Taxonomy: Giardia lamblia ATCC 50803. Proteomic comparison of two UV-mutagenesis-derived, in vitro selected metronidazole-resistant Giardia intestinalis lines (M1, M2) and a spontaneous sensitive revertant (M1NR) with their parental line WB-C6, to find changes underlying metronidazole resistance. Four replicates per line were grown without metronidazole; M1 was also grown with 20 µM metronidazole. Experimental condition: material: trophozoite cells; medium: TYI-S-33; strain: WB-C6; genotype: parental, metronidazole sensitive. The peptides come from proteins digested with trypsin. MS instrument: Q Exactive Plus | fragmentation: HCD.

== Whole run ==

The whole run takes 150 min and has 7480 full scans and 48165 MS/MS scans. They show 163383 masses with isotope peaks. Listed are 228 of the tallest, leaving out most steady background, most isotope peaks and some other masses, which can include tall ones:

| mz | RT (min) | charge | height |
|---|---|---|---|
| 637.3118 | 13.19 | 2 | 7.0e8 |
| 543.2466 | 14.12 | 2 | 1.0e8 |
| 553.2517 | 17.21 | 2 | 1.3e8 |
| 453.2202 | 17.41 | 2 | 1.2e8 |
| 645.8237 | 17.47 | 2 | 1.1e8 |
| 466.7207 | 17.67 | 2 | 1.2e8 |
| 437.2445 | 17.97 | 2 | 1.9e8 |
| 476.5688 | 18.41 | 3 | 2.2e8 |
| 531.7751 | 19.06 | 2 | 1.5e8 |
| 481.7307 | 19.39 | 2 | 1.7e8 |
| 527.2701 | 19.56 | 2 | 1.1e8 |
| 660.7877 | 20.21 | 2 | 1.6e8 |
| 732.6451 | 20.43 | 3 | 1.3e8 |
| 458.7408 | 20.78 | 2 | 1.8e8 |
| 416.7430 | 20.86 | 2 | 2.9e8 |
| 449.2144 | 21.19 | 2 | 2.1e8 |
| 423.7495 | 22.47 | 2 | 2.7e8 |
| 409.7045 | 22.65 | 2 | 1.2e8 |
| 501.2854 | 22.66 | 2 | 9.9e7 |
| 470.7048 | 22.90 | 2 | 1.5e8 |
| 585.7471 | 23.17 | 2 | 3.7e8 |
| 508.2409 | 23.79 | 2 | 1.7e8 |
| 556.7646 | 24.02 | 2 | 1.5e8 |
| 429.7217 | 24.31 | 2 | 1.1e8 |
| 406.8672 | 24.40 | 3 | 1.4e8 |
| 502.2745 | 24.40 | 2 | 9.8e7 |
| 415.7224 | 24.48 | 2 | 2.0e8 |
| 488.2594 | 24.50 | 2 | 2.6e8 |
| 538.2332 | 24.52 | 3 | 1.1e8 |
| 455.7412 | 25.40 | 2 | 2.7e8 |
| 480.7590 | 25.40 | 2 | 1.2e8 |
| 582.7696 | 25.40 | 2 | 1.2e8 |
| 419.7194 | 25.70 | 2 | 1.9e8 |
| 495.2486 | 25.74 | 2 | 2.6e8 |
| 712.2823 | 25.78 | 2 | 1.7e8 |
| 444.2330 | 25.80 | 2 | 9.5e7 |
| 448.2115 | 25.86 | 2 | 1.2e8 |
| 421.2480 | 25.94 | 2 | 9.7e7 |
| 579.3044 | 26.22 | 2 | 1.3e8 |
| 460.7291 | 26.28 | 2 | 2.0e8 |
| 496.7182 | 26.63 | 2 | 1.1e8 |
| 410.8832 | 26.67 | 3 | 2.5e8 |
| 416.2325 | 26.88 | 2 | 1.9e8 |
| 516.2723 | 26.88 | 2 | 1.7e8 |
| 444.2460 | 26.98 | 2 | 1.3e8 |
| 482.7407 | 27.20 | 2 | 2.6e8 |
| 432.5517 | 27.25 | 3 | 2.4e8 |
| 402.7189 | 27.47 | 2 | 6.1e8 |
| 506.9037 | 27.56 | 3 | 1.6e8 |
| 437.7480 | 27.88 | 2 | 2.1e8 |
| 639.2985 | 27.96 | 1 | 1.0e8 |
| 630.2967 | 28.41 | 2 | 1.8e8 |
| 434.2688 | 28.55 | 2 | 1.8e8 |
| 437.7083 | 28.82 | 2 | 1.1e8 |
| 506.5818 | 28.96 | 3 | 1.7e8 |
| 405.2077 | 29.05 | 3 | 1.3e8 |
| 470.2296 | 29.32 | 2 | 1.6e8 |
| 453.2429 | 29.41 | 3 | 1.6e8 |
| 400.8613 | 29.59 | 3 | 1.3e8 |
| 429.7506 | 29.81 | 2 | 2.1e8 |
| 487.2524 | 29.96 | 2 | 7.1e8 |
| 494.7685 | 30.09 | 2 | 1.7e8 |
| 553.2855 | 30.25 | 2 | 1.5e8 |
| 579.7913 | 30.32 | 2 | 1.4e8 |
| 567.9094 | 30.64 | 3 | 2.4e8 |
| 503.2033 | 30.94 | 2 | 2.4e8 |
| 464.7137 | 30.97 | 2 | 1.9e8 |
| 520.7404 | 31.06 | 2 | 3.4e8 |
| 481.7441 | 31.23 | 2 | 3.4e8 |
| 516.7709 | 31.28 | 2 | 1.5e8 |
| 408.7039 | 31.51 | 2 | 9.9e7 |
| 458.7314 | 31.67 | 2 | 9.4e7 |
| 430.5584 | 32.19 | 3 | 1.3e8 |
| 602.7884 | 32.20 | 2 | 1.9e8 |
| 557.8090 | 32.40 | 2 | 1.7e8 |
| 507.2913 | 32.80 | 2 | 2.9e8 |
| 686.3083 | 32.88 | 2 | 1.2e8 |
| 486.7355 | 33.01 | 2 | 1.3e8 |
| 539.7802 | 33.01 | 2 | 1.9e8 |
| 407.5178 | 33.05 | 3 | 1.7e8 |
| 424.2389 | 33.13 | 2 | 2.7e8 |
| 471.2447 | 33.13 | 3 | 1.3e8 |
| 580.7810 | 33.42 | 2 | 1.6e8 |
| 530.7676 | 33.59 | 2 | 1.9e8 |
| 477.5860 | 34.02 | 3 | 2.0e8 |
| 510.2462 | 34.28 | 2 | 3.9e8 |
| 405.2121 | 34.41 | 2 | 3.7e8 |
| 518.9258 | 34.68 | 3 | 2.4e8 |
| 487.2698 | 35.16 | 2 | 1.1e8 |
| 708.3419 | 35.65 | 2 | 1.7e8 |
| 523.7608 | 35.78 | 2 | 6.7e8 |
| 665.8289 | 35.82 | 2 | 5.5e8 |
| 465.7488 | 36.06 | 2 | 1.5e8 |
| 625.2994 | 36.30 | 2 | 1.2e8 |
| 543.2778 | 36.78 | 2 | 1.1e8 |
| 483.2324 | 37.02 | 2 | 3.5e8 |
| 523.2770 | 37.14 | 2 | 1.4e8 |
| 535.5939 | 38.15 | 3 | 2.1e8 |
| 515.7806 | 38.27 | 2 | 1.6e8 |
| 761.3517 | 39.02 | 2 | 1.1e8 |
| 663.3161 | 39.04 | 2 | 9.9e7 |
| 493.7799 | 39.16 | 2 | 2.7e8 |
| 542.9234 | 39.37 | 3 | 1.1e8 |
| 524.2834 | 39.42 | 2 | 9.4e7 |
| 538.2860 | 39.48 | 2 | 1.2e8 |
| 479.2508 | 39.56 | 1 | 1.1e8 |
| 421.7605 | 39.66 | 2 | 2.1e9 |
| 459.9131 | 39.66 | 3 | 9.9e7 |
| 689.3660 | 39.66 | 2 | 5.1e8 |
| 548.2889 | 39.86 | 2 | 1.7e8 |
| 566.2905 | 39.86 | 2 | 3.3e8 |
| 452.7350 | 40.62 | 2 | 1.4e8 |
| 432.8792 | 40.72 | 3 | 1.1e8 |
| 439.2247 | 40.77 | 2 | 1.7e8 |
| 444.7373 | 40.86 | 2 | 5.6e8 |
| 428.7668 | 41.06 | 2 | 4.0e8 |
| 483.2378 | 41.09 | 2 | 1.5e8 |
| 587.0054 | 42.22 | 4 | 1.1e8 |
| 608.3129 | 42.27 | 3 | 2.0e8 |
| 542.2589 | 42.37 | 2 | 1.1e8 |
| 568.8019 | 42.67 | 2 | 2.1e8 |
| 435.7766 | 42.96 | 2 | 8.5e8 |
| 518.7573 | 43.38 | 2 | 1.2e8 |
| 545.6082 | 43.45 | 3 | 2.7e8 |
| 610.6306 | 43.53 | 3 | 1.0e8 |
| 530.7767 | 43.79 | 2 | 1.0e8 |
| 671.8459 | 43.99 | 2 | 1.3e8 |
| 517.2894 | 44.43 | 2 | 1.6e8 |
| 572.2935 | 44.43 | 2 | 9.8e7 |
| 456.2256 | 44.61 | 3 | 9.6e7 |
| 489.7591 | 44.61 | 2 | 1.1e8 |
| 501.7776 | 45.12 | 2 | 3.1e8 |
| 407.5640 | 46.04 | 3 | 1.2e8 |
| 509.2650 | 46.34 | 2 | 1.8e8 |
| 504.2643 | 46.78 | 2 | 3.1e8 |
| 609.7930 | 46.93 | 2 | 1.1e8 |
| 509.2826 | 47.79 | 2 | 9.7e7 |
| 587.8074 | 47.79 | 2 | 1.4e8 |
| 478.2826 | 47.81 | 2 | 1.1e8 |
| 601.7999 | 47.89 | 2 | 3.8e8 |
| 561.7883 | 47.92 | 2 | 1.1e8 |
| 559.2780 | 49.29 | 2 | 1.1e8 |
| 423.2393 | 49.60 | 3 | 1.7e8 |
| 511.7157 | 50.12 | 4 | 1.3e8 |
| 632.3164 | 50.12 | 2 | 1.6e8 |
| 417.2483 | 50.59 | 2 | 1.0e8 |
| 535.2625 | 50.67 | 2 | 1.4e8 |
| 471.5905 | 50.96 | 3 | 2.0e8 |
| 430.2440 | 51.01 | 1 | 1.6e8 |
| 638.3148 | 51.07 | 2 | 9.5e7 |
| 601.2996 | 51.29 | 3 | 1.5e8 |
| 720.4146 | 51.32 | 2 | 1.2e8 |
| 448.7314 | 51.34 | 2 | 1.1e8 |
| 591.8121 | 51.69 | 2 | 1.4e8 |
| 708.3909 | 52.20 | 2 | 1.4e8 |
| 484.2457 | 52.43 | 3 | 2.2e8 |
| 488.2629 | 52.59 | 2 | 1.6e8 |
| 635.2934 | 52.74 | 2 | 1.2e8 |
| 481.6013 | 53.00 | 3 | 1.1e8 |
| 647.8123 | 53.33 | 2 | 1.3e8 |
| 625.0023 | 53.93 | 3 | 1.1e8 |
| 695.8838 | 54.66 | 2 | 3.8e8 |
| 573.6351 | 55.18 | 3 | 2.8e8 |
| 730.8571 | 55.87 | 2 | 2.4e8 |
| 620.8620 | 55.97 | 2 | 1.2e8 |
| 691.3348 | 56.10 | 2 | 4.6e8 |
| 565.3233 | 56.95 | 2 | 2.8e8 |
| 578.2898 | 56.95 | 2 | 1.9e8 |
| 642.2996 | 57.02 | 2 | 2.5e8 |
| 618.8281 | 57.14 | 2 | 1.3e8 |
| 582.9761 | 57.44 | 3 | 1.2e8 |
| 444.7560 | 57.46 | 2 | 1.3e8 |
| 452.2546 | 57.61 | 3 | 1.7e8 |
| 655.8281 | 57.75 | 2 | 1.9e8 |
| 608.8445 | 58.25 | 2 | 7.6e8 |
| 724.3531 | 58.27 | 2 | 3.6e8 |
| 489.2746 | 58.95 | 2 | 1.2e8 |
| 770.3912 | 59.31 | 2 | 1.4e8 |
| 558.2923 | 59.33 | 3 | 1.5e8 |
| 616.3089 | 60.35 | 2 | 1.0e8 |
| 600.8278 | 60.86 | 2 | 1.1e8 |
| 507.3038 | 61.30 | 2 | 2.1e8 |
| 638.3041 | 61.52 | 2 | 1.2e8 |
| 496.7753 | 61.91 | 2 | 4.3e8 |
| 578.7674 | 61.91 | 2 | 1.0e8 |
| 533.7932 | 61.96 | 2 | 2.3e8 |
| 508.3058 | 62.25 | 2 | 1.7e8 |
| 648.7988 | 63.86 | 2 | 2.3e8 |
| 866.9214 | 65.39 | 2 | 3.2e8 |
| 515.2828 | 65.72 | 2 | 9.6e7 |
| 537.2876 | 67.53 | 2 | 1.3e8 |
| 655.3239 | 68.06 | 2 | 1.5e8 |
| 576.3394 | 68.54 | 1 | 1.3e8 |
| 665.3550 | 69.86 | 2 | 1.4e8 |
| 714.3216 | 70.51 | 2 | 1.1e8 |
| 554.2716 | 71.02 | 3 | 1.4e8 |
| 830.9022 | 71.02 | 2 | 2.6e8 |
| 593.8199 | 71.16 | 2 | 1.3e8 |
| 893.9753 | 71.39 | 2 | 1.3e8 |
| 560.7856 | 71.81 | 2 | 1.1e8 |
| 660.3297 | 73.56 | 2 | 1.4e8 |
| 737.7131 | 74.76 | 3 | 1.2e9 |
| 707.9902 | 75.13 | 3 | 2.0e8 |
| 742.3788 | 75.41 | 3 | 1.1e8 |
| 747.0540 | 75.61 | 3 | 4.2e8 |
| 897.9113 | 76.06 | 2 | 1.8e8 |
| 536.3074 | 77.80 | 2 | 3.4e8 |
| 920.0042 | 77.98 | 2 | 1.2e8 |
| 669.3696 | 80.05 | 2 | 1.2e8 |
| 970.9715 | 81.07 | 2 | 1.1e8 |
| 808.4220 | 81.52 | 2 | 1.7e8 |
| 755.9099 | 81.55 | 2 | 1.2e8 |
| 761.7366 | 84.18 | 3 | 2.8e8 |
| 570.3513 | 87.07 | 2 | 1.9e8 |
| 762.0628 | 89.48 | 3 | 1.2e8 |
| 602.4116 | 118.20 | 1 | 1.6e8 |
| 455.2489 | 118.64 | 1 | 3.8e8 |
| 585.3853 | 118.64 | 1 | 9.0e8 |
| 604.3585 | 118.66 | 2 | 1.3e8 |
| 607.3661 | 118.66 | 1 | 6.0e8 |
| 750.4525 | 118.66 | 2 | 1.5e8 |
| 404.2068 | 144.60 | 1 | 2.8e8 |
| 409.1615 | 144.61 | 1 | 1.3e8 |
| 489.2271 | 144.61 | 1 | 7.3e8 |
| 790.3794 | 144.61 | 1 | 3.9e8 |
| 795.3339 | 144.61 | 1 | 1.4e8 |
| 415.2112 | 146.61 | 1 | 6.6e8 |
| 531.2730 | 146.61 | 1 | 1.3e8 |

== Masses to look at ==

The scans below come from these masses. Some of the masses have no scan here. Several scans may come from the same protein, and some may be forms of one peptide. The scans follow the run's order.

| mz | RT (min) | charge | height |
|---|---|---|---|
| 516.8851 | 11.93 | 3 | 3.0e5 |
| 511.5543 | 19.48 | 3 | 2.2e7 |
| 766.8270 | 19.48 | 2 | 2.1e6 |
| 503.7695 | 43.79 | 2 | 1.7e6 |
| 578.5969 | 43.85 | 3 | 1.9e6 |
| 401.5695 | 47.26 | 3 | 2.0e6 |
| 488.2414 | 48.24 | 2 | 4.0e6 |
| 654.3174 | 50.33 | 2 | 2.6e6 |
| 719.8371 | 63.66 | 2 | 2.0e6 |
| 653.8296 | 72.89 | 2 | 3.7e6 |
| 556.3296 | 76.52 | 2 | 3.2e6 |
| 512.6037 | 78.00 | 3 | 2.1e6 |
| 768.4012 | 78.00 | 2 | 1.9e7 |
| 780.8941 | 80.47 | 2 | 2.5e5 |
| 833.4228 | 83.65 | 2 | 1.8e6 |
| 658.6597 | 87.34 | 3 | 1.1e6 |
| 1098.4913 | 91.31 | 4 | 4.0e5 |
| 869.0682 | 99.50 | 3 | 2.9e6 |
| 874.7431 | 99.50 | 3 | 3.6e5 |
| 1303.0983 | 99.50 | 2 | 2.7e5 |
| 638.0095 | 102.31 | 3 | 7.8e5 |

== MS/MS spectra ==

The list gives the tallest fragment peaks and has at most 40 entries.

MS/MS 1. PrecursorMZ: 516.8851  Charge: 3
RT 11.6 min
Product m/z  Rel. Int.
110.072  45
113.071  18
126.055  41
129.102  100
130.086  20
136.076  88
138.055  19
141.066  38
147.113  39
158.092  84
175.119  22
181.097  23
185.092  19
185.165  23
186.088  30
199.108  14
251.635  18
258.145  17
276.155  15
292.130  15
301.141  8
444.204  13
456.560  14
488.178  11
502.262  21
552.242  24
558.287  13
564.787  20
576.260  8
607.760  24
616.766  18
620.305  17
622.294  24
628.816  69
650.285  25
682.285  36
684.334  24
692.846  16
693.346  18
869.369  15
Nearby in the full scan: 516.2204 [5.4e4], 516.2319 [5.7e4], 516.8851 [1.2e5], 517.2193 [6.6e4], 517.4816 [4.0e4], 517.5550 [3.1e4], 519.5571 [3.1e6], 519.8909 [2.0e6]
Best hit: NAMETDHQAQM[Oxidation]EK
Conf.: almost certain, 99%
Source protein: Uncharacterized protein (GL50803_0013584, A8BYL1)
Assigned peaks: 110.07 = H immonium, 129.10 = y1-18, 130.09 = y1-17, 147.11 = y1, 158.09 = a2, 186.09 = b2, 258.15 = y2-18, 276.16 = y2, 444.20 = y7^2+, 552.24 = y9^2+, 558.29 = y5-64, 607.76 = y10-18^2+, 616.77 = y10^2+, 622.29 = y5, 650.29 = y11-64^2+, 682.29 = y11^2+

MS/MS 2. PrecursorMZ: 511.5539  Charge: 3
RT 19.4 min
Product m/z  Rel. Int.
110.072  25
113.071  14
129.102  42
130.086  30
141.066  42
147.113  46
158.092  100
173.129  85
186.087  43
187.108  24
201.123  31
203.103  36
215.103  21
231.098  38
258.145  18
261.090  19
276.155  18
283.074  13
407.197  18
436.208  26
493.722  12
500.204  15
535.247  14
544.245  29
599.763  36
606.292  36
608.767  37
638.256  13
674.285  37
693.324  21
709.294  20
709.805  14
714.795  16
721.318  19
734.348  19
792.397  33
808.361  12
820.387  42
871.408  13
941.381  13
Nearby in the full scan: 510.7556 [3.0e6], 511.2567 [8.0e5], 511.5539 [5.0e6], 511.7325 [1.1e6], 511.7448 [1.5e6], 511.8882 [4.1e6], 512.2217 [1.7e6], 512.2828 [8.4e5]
Compared with scan 1, the neutral mass is about 15.99 Da lighter. Shared peaks include that scan's b2, y1 and y2. Shifted by that mass, divided by the ion's charge: that scan's y5 to 606.29, y7^2+ to 436.21, y9^2+ to 544.25, y10^2+ to 608.77, y11^2+ to 674.29.
Best hit: NAMETDHQAQMEK
Conf.: almost certain, 99%
Source protein: Uncharacterized protein (GL50803_0013584, A8BYL1)
Assigned peaks: 110.07 = H immonium, 129.10 = y1-18, 130.09 = y1-17, 147.11 = y1, 158.09 = a2, 186.09 = b2, 203.10 = internal ET-28, 231.10 = internal ET, 258.15 = y2-18, 261.09 = internal ME, 276.16 = y2, 407.20 = y3, 436.21 = y7^2+, 493.72 = y8^2+, 544.25 = y9^2+, 599.76 = y10-18^2+, 606.29 = y5, 608.77 = y10^2+, 674.29 = y11^2+, 709.81 = y12^2+, 734.35 = y6, 871.41 = y7

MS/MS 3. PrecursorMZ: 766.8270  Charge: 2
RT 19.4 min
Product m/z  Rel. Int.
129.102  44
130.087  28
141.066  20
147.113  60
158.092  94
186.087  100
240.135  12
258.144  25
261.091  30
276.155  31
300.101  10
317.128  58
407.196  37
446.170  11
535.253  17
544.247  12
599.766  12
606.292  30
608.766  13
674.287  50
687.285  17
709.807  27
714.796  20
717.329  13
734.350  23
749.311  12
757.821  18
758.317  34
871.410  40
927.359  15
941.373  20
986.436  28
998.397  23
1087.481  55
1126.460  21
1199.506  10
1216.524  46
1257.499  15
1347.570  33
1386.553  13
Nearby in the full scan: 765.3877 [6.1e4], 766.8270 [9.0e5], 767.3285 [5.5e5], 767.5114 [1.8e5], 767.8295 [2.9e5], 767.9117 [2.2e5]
The same neutral mass as scan 2, at another charge and at about the same time. The peaks in common include scan 2's y3, y5, y6, y7, y9^2+, y10^2+, y11^2+ and y12^2+.
Best hit: NAMETDHQAQMEK
Conf.: almost certain, 99%
Source protein: Uncharacterized protein (GL50803_0013584, A8BYL1)
Assigned peaks: 129.10 = y1-18, 130.09 = y1-17, 147.11 = y1, 158.09 = a2, 186.09 = b2, 258.14 = y2-18, 261.09 = internal ME, 276.16 = y2, 300.10 = b3-17, 317.13 = b3, 407.20 = y3, 446.17 = b4, 535.25 = y4, 544.25 = y9^2+, 599.77 = y10-18^2+, 606.29 = y5, 608.77 = y10^2+, 674.29 = y11^2+, 709.81 = y12^2+, 717.33 = y6-17, 734.35 = y6, 757.82 = precursor-18^2+, 758.32 = precursor-17^2+, 871.41 = y7, 927.36 = b8, 986.44 = y8, 998.40 = b9, 1087.48 = y9, 1126.46 = b10, 1199.51 = y10-17, 1216.52 = y10, 1257.50 = b11, 1347.57 = y11, 1386.55 = b12

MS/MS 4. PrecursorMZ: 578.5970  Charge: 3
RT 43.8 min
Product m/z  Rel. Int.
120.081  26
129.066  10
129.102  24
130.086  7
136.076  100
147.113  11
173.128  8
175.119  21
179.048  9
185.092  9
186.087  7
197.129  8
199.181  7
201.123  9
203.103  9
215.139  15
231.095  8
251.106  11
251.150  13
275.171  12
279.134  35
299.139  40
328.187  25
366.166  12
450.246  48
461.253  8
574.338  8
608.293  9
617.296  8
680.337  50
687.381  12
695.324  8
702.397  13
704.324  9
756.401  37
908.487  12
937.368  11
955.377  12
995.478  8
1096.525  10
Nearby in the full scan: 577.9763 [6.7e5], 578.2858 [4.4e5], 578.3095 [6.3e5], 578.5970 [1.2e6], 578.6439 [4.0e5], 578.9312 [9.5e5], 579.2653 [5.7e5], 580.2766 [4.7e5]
Best hit: YYSSHTDTVTEGAFR
Conf.: almost certain, 98%
Source protein: Uncharacterized protein (GL50803_009427, A8B3I9)
Assigned peaks: 120.08 = F immonium, 129.07 = internal GA, 136.08 = Y immonium, 173.13 = internal TV-28, 175.12 = y1, 201.12 = internal TV, 203.10 = internal TE-28, 231.10 = internal TE, 299.14 = a2, 450.25 = y4, 608.29 = y11-18^2+, 617.30 = y11^2+, 680.34 = y6, 695.32 = y13-18^2+, 704.32 = y13^2+, 937.37 = b8-18, 955.38 = b8, 995.48 = y9, 1096.53 = y10

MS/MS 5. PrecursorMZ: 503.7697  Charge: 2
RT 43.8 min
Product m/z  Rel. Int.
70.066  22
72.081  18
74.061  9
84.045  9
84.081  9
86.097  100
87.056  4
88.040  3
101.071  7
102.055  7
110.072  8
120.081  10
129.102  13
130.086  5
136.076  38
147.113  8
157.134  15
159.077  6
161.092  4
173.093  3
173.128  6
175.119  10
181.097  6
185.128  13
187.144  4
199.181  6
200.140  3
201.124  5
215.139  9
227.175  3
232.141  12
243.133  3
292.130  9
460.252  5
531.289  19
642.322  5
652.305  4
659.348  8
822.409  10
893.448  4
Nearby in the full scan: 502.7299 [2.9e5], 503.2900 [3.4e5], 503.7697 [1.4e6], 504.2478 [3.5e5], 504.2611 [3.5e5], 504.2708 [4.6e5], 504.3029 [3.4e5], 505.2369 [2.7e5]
Best hit: LAYQALDGR
Conf.: almost certain, 99%
Source protein: Coatomer beta' subunit (GL50803_009593, A8BDQ0)
Assigned peaks: 84.05 = Q-17 immonium, 86.10 = L/I immonium, 88.04 = D immonium, 101.07 = Q immonium, 136.08 = Y immonium, 157.13 = a2, 175.12 = y1, 185.13 = b2, 232.14 = y2, 292.13 = internal YQ, 460.25 = y4, 531.29 = y5, 642.32 = y6-17, 659.35 = y6, 822.41 = y7, 893.45 = y8

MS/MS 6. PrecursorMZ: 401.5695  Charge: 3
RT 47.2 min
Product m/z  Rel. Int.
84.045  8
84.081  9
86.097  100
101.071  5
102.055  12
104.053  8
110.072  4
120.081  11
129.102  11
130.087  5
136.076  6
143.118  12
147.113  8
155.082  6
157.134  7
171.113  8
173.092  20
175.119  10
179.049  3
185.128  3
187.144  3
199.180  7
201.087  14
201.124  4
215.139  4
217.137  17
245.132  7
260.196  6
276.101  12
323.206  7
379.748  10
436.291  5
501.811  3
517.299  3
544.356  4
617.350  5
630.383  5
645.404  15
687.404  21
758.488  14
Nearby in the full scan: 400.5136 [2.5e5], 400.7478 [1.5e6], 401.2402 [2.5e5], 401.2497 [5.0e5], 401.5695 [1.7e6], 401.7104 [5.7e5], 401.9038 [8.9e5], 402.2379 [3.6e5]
Best hit: AEMIITQLKR
Conf.: almost certain, 99%
Source protein: Uncharacterized protein (GL50803_0013584, A8BYL1)
Assigned peaks: 84.05 = E-18 immonium, 84.08 = K-17 immonium, 86.10 = L/I immonium, 101.07 = Q immonium, 102.06 = E immonium, 104.05 = M immonium, 173.09 = a2, 175.12 = y1, 187.14 = internal IT-28, 201.09 = b2, 215.14 = internal IT, 217.14 = internal MI-28, 245.13 = internal MI, 323.21 = y5^2+, 379.75 = y6^2+, 436.29 = y7^2+, 501.81 = y8^2+, 544.36 = y4, 645.40 = y5, 758.49 = y6

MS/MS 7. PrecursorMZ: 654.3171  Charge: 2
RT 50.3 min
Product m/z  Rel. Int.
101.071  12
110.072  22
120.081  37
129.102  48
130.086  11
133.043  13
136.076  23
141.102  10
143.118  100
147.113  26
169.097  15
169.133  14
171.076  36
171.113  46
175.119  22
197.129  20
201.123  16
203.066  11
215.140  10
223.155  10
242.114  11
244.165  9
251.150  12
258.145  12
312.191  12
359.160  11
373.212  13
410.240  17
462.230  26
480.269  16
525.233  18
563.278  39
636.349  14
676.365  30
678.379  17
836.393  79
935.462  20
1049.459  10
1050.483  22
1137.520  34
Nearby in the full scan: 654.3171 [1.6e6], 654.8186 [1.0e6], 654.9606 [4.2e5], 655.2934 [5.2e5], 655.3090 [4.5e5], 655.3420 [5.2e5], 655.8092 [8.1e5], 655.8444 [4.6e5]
Best hit: GISDVC[Carbamidomethyl]LTGTER
Conf.: almost certain, 99%
Source protein: Uncharacterized protein (GL50803_0013584, A8BYL1)
Assigned peaks: 133.04 = C(cam) immonium, 143.12 = a2, 171.11 = b2, 175.12 = y1, 197.13 = internal LT-18, 201.12 = internal IS, 203.07 = internal SD, 215.14 = internal LT, 258.15 = b3, 462.23 = y4, 563.28 = y5, 676.37 = y6, 836.39 = y7, 935.46 = y8, 1050.48 = y9, 1137.52 = y10

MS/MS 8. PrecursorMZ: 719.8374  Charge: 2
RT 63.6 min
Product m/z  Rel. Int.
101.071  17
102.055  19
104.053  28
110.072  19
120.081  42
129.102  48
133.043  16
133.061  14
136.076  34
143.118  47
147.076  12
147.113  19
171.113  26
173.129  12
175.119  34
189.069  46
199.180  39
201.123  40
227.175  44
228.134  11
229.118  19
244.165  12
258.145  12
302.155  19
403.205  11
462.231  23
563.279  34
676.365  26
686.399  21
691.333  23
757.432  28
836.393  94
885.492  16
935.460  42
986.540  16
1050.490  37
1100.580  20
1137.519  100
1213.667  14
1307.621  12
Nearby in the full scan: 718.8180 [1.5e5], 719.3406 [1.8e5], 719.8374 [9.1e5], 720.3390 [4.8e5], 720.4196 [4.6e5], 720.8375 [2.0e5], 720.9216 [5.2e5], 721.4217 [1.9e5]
Against scan 7, the neutral mass is about 131.04 Da heavier. Recurring here: scan 7's y1, y4, y5, y6, y7, y8, y9 and y10. Shifted by that mass: scan 7's b2 to 302.16 (b3 here).
Best hit: MGISDVC[Carbamidomethyl]LTGTER
Conf.: almost certain, 99%
Source protein: Uncharacterized protein (GL50803_0013584, A8BYL1)
Assigned peaks: 102.06 = E immonium, 104.05 = M immonium, 133.04 = C(cam) immonium, 143.12 = internal GI-28, 171.11 = internal GI, 173.13 = internal IS-28, 175.12 = y1, 189.07 = b2, 201.12 = internal IS, 258.15 = internal GIS, 302.16 = b3, 462.23 = y4, 563.28 = y5, 676.37 = y6, 836.39 = y7, 935.46 = y8, 1050.49 = y9, 1137.52 = y10, 1307.62 = y12

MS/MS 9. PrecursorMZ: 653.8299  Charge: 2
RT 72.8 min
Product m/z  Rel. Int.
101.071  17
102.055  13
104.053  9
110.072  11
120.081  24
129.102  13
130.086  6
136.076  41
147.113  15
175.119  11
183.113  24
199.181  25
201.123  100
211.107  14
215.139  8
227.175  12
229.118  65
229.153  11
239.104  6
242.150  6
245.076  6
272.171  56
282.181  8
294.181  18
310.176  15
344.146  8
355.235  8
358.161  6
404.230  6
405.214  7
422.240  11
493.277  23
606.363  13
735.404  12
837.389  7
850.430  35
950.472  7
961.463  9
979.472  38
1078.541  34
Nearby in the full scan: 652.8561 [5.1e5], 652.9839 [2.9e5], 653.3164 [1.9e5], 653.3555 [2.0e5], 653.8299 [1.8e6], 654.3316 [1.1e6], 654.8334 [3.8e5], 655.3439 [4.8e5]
Best hit: EVVEDELAQFK
Conf.: almost certain, 99%
Source protein: Qb-SNARE 5 (GL50803_0010315, A8B2H9)
Assigned peaks: 101.07 = Q immonium, 102.06 = a1, 120.08 = F immonium, 129.10 = y1-18, 130.09 = y1-17, 147.11 = y1, 201.12 = a2, 211.11 = b2-18, 229.12 = b2, 245.08 = internal ED, 294.18 = y2, 310.18 = b3-18, 344.15 = internal VED, 358.16 = internal DEL, 404.23 = y3-18, 405.21 = y3-17, 422.24 = y3, 493.28 = y4, 606.36 = y5, 735.40 = y6, 850.43 = y7, 961.46 = y8-18, 979.47 = y8, 1078.54 = y9

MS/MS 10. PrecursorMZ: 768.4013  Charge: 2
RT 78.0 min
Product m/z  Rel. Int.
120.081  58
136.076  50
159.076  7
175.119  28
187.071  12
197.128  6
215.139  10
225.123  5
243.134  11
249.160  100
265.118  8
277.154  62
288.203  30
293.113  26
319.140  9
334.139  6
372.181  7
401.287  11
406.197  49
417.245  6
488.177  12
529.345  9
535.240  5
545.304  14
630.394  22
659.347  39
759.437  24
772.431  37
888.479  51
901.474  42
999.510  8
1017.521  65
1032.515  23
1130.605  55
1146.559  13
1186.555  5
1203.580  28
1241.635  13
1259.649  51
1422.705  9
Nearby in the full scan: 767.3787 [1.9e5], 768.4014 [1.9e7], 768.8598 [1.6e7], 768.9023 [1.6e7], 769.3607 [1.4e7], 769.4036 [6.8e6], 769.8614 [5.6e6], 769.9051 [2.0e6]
Best hit: IYELEEETQILR
Conf.: almost certain, 99%
Source protein: Uncharacterized protein (GL50803_0013584, A8BYL1)
Assigned peaks: 136.08 = Y immonium, 175.12 = y1, 215.14 = internal EL-28, 225.12 = internal EL-18, 243.13 = internal EL, 249.16 = a2, 265.12 = internal YE-28, 277.15 = b2, 288.20 = y2, 293.11 = internal YE, 401.29 = y3, 406.20 = b3, 529.35 = y4, 535.24 = internal YELE, 630.39 = y5, 759.44 = y6, 888.48 = y7, 999.51 = y8-18, 1017.52 = y8, 1130.61 = y9, 1241.64 = y10-18, 1259.65 = y10, 1422.71 = y11

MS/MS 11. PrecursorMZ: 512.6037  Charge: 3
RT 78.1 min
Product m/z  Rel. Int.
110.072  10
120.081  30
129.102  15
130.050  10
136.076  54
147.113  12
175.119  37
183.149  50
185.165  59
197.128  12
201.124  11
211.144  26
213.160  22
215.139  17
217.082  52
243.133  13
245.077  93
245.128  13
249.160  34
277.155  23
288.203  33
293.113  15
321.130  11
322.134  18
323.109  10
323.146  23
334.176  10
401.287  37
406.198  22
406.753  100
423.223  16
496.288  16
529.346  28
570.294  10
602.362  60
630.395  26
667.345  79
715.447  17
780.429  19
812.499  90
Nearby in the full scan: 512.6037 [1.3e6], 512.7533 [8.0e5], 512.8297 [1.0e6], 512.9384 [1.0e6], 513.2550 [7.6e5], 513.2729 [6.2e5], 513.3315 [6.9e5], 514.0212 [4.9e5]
The same neutral mass as scan 10, at another charge and at about the same time. The peaks in common include that scan's b2, b3, y1, y2, y3, y4 and y5.
Best hit: IYELEEETQILR
Conf.: almost certain, 99%
Source protein: Uncharacterized protein (GL50803_0013584, A8BYL1)
Assigned peaks: 136.08 = Y immonium, 175.12 = y1, 249.16 = a2, 277.16 = b2, 288.20 = y2, 401.29 = y3, 406.20 = b3, 529.35 = y4, 630.40 = y5

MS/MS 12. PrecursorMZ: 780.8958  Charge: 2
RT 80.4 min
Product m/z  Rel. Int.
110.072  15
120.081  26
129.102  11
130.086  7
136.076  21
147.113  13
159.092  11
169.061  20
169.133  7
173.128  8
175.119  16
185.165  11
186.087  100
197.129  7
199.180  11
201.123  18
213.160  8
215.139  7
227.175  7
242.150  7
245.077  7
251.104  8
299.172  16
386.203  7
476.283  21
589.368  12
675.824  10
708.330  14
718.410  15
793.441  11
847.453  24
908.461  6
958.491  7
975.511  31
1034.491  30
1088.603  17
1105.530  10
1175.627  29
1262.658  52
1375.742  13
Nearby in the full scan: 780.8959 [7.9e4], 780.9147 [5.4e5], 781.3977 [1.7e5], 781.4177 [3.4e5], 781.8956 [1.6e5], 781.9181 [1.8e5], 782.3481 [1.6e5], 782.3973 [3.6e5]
Best hit: VLGWAPVDENFSAR
Conf.: highly likely, 90%
Source protein: tRNA pseudouridine38/39 synthase (GL50803_0089746, A0A644F508)
Assigned peaks: 120.08 = F immonium, 159.09 = W immonium, 175.12 = y1, 185.17 = a2, 213.16 = b2, 1034.49 = y9, 1105.53 = y10

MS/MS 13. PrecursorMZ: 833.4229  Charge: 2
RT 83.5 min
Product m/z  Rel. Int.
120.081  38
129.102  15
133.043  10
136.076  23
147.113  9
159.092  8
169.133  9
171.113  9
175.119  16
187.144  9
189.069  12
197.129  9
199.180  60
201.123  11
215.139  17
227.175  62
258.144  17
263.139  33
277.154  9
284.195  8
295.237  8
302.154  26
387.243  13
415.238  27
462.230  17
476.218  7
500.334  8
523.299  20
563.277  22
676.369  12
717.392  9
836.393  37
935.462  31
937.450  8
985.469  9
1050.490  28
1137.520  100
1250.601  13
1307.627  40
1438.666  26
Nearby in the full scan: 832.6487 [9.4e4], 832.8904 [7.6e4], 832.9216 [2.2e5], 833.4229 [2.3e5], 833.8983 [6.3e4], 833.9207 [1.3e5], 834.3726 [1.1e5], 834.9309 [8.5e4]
Best hit: LLMGISDVC[Carbamidomethyl]LTGTER isolated at M+1
Conf.: almost certain, 99%
Source protein: Uncharacterized protein (GL50803_0013584, A8BYL1)
Assigned peaks: 133.04 = C(cam) immonium, 171.11 = internal GI, 175.12 = y1, 187.14 = internal LT-28, 189.07 = internal MG, 197.13 = internal LT-18, 199.18 = a2, 201.12 = internal IS, 215.14 = internal LT, 227.18 = b2, 258.14 = internal GIS, 302.15 = internal LMG, 387.24 = a4, 415.24 = b4, 462.23 = y4, 563.28 = y5, 836.39 = y7, 935.46 = y8, 1050.49 = y9, 1137.52 = y10, 1250.60 = y11, 1307.63 = y12, 1438.67 = y13

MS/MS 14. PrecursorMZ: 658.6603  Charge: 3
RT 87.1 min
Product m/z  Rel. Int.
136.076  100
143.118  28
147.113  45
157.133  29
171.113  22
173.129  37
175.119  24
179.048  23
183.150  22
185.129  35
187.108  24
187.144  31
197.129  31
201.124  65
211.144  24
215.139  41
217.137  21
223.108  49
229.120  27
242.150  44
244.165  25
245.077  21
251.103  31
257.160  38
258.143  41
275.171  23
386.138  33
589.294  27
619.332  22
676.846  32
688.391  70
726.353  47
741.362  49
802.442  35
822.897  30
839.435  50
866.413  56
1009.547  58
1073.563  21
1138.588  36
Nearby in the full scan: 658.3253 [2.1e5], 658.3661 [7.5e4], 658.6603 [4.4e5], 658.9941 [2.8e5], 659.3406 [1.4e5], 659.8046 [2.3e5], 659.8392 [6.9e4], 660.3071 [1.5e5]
Best hit: AGLSYEDVEGILHNAEQK isolated at M+1
Conf.: almost certain, 99%
Source protein: Coatomer beta' subunit (GL50803_009593, A8BDQ0)
Assigned peaks: 136.08 = Y immonium, 143.12 = internal GL-28, 147.11 = y1, 171.11 = internal GL, 173.13 = internal LS-28, 201.12 = internal LS, 223.11 = internal SY-28, 229.12 = internal VE, 242.15 = b3, 245.08 = internal ED, 251.10 = internal SY, 257.16 = y2-18, 258.14 = y2-17, 275.17 = y2, 589.29 = y5, 619.33 = y11^2+, 676.85 = y12^2+, 726.35 = y6, 741.36 = y13^2+, 822.90 = y14^2+, 839.44 = y7, 866.41 = y15^2+, 1009.55 = y9, 1138.59 = y10

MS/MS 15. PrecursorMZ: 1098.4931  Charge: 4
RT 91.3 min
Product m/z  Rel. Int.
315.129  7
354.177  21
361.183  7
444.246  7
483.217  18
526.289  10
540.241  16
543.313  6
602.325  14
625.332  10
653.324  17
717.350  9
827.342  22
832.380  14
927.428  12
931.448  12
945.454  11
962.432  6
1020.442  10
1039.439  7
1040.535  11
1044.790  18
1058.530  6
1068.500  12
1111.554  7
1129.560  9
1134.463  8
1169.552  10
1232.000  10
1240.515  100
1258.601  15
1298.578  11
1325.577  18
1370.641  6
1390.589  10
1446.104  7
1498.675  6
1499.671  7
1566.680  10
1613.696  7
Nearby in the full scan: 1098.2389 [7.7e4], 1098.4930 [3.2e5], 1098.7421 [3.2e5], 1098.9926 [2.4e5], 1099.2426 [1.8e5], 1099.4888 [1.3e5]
Best hit: none found

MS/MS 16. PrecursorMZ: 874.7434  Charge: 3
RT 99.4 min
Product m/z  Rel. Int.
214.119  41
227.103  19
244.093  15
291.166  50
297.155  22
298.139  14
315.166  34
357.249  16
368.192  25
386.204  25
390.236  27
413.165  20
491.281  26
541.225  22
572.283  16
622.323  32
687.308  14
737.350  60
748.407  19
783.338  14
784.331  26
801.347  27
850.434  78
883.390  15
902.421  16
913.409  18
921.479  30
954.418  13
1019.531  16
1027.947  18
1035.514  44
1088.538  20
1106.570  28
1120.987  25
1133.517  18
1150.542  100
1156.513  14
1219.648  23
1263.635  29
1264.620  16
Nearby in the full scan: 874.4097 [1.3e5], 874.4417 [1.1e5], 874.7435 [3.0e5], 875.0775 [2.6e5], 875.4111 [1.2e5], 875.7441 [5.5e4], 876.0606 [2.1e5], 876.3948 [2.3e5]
Best hit: VNTAWDNP[Oxidation]EADQIDNALDMTVGSK isolated at M+2
Conf.: more likely than not, 75%
Other contenders: VNTAW[Oxidation]DNPEADQIDNALDMTVGSK isolated at M+2 [less likely, 15%]
Source protein: Uncharacterized protein (GL50803_0013584, A8BYL1)
Assigned peaks for the first candidate: 214.12 = b2, 244.09 = internal DQ, 291.17 = y3, 297.16 = b3-18, 298.14 = b3-17, 315.17 = b3, 368.19 = b4-18, 386.20 = b4, 390.24 = y4, 491.28 = y5, 572.28 = b5, 622.32 = y6, 687.31 = b6, 737.35 = y7, 783.34 = b7-18, 784.33 = b7-17, 801.35 = b7, 850.43 = y8, 921.48 = y9, 1035.51 = y10, 1133.52 = y11-17, 1150.54 = y11, 1263.64 = y12

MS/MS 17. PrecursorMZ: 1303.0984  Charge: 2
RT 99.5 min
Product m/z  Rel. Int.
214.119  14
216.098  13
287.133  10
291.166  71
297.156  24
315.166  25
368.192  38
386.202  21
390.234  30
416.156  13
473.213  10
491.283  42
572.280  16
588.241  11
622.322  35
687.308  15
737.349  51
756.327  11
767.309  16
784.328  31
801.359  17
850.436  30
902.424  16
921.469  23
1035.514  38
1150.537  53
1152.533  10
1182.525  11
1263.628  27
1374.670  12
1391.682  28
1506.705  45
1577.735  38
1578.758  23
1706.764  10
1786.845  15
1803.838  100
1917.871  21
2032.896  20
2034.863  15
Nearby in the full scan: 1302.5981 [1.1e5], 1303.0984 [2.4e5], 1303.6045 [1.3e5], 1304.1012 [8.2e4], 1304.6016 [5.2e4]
Best hit: VNTAWDNPEADQIDNALDMTVGSK isolated at M+1
Conf.: almost certain, 99%
Source protein: Uncharacterized protein (GL50803_0013584, A8BYL1)
Assigned peaks: 214.12 = b2, 216.10 = internal NT, 287.13 = internal NTA, 291.17 = y3, 297.16 = b3-18, 315.17 = b3, 368.19 = b4-18, 386.20 = b4, 390.23 = y4, 416.16 = internal WDN, 473.21 = internal NTAW, 491.28 = y5, 572.28 = b5, 622.32 = y6, 687.31 = b6, 737.35 = y7, 784.33 = b7-17, 801.36 = b7, 850.44 = y8, 902.42 = y17^2+, 921.47 = y9, 1035.51 = y10, 1150.54 = y11, 1263.63 = y12, 1391.68 = y13, 1506.71 = y14, 1577.74 = y15, 1803.84 = y17, 1917.87 = y18, 2032.90 = y19

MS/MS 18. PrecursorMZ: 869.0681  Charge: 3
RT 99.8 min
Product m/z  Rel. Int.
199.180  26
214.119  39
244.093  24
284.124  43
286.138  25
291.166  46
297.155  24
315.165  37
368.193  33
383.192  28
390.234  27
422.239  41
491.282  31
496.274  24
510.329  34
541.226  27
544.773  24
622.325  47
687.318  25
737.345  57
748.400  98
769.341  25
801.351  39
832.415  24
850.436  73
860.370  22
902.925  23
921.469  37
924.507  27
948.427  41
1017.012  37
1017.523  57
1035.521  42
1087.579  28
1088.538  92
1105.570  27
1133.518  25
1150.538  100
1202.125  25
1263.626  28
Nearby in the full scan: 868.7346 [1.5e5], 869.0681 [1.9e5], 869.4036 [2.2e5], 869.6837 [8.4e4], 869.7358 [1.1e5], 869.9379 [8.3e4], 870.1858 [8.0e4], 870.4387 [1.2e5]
Best hit: VNTAWDNPEADQIDNALDMTVGSK isolated at M+1
Conf.: almost certain, 99%
Source protein: Uncharacterized protein (GL50803_0013584, A8BYL1)
Assigned peaks: 214.12 = b2, 244.09 = internal DQ, 291.17 = y3, 297.16 = b3-18, 315.17 = b3, 368.19 = b4-18, 390.23 = y4, 491.28 = y5, 541.23 = internal PEADQ, 622.33 = y6, 737.35 = y7, 801.35 = b7, 832.42 = y8-18, 850.44 = y8, 921.47 = y9, 1035.52 = y10, 1133.52 = y11-17, 1150.54 = y11, 1263.63 = y12

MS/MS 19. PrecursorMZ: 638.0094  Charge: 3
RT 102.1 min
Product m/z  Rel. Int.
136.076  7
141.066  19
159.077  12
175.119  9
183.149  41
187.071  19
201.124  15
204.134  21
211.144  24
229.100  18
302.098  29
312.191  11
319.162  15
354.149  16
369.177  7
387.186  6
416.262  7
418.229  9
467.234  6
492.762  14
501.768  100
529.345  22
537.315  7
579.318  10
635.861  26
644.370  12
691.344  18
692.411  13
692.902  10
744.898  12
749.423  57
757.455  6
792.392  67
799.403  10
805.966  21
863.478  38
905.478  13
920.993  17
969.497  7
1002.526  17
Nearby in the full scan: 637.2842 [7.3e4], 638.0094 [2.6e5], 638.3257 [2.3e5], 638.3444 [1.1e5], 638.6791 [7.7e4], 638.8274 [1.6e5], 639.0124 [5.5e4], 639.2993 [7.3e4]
Best hit: ADDINILRDELDLLQR
Conf.: almost certain, 99%
Source protein: Uncharacterized protein (GL50803_0013584, A8BYL1)
Assigned peaks: 159.08 = a2, 175.12 = y1, 187.07 = b2, 302.10 = b3, 416.26 = y3, 529.35 = y4, 579.32 = y9^2+, 635.86 = y10^2+, 644.37 = y5, 749.42 = y12^2+, 757.46 = y6, 805.97 = y13^2+, 863.48 = y14^2+, 920.99 = y15^2+

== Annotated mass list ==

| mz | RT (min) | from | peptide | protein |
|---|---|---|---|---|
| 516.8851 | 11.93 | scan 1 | NAMETDHQAQM[Oxidation]EK | Uncharacterized protein (A8BYL1) |
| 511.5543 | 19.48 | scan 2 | NAMETDHQAQMEK | Uncharacterized protein (A8BYL1) |
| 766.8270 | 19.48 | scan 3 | NAMETDHQAQMEK | Uncharacterized protein (A8BYL1) |
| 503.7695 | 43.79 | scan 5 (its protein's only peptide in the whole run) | LAYQALDGR | Coatomer beta' subunit (A8BDQ0) (rests on one peptide) |
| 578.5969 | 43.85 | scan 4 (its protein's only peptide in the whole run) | YYSSHTDTVTEGAFR | Uncharacterized protein (A8B3I9) (rests on one peptide) |
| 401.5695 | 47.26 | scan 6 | AEMIITQLKR | Uncharacterized protein (A8BYL1) |
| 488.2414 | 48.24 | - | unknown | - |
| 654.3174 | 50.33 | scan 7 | GISDVC[Carbamidomethyl]LTGTER | Uncharacterized protein (A8BYL1) |
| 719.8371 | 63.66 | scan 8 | MGISDVC[Carbamidomethyl]LTGTER | Uncharacterized protein (A8BYL1) |
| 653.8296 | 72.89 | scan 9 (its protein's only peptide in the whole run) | EVVEDELAQFK | Qb-SNARE 5 (A8B2H9) (rests on one peptide) |
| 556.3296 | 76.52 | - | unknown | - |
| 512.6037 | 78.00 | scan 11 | IYELEEETQILR | Uncharacterized protein (A8BYL1) |
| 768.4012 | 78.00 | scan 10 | IYELEEETQILR | Uncharacterized protein (A8BYL1) |
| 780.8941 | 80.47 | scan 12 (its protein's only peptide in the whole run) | VLGWAPVDENFSAR | tRNA pseudouridine38/39 synthase (A0A644F508) (rests on one peptide) |
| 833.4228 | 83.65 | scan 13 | LLMGISDVC[Carbamidomethyl]LTGTER isolated at M+1 | Uncharacterized protein (A8BYL1) |
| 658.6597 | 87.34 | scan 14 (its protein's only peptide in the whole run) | AGLSYEDVEGILHNAEQK isolated at M+1 | Coatomer beta' subunit (A8BDQ0) (rests on one peptide) |
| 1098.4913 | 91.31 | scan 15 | unknown | - |
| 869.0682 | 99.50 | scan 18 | VNTAWDNPEADQIDNALDMTVGSK isolated at M+1 | Uncharacterized protein (A8BYL1) |
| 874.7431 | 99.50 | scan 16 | VNTAWDNP[Oxidation]EADQIDNALDMTVGSK isolated at M+2 (site uncertain) | Uncharacterized protein (A8BYL1) |
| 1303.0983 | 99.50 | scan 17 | VNTAWDNPEADQIDNALDMTVGSK isolated at M+1 | Uncharacterized protein (A8BYL1) |
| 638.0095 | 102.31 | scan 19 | ADDINILRDELDLLQR | Uncharacterized protein (A8BYL1) |

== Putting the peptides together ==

- Scans 1, 2, 3, 6, 7, 8, 10, 11, 13, 16, 17, 18 and 19: 8 peptides of Uncharacterized protein (GL50803_0013584, A8BYL1). These scans cover residues 288-328 and 333-381 of its 386 residues.
- Scans 5 and 14: 2 peptides of Coatomer beta' subunit (GL50803_009593, A8BDQ0). These scans cover residues 827-844 and 940-948 of its 1003 residues.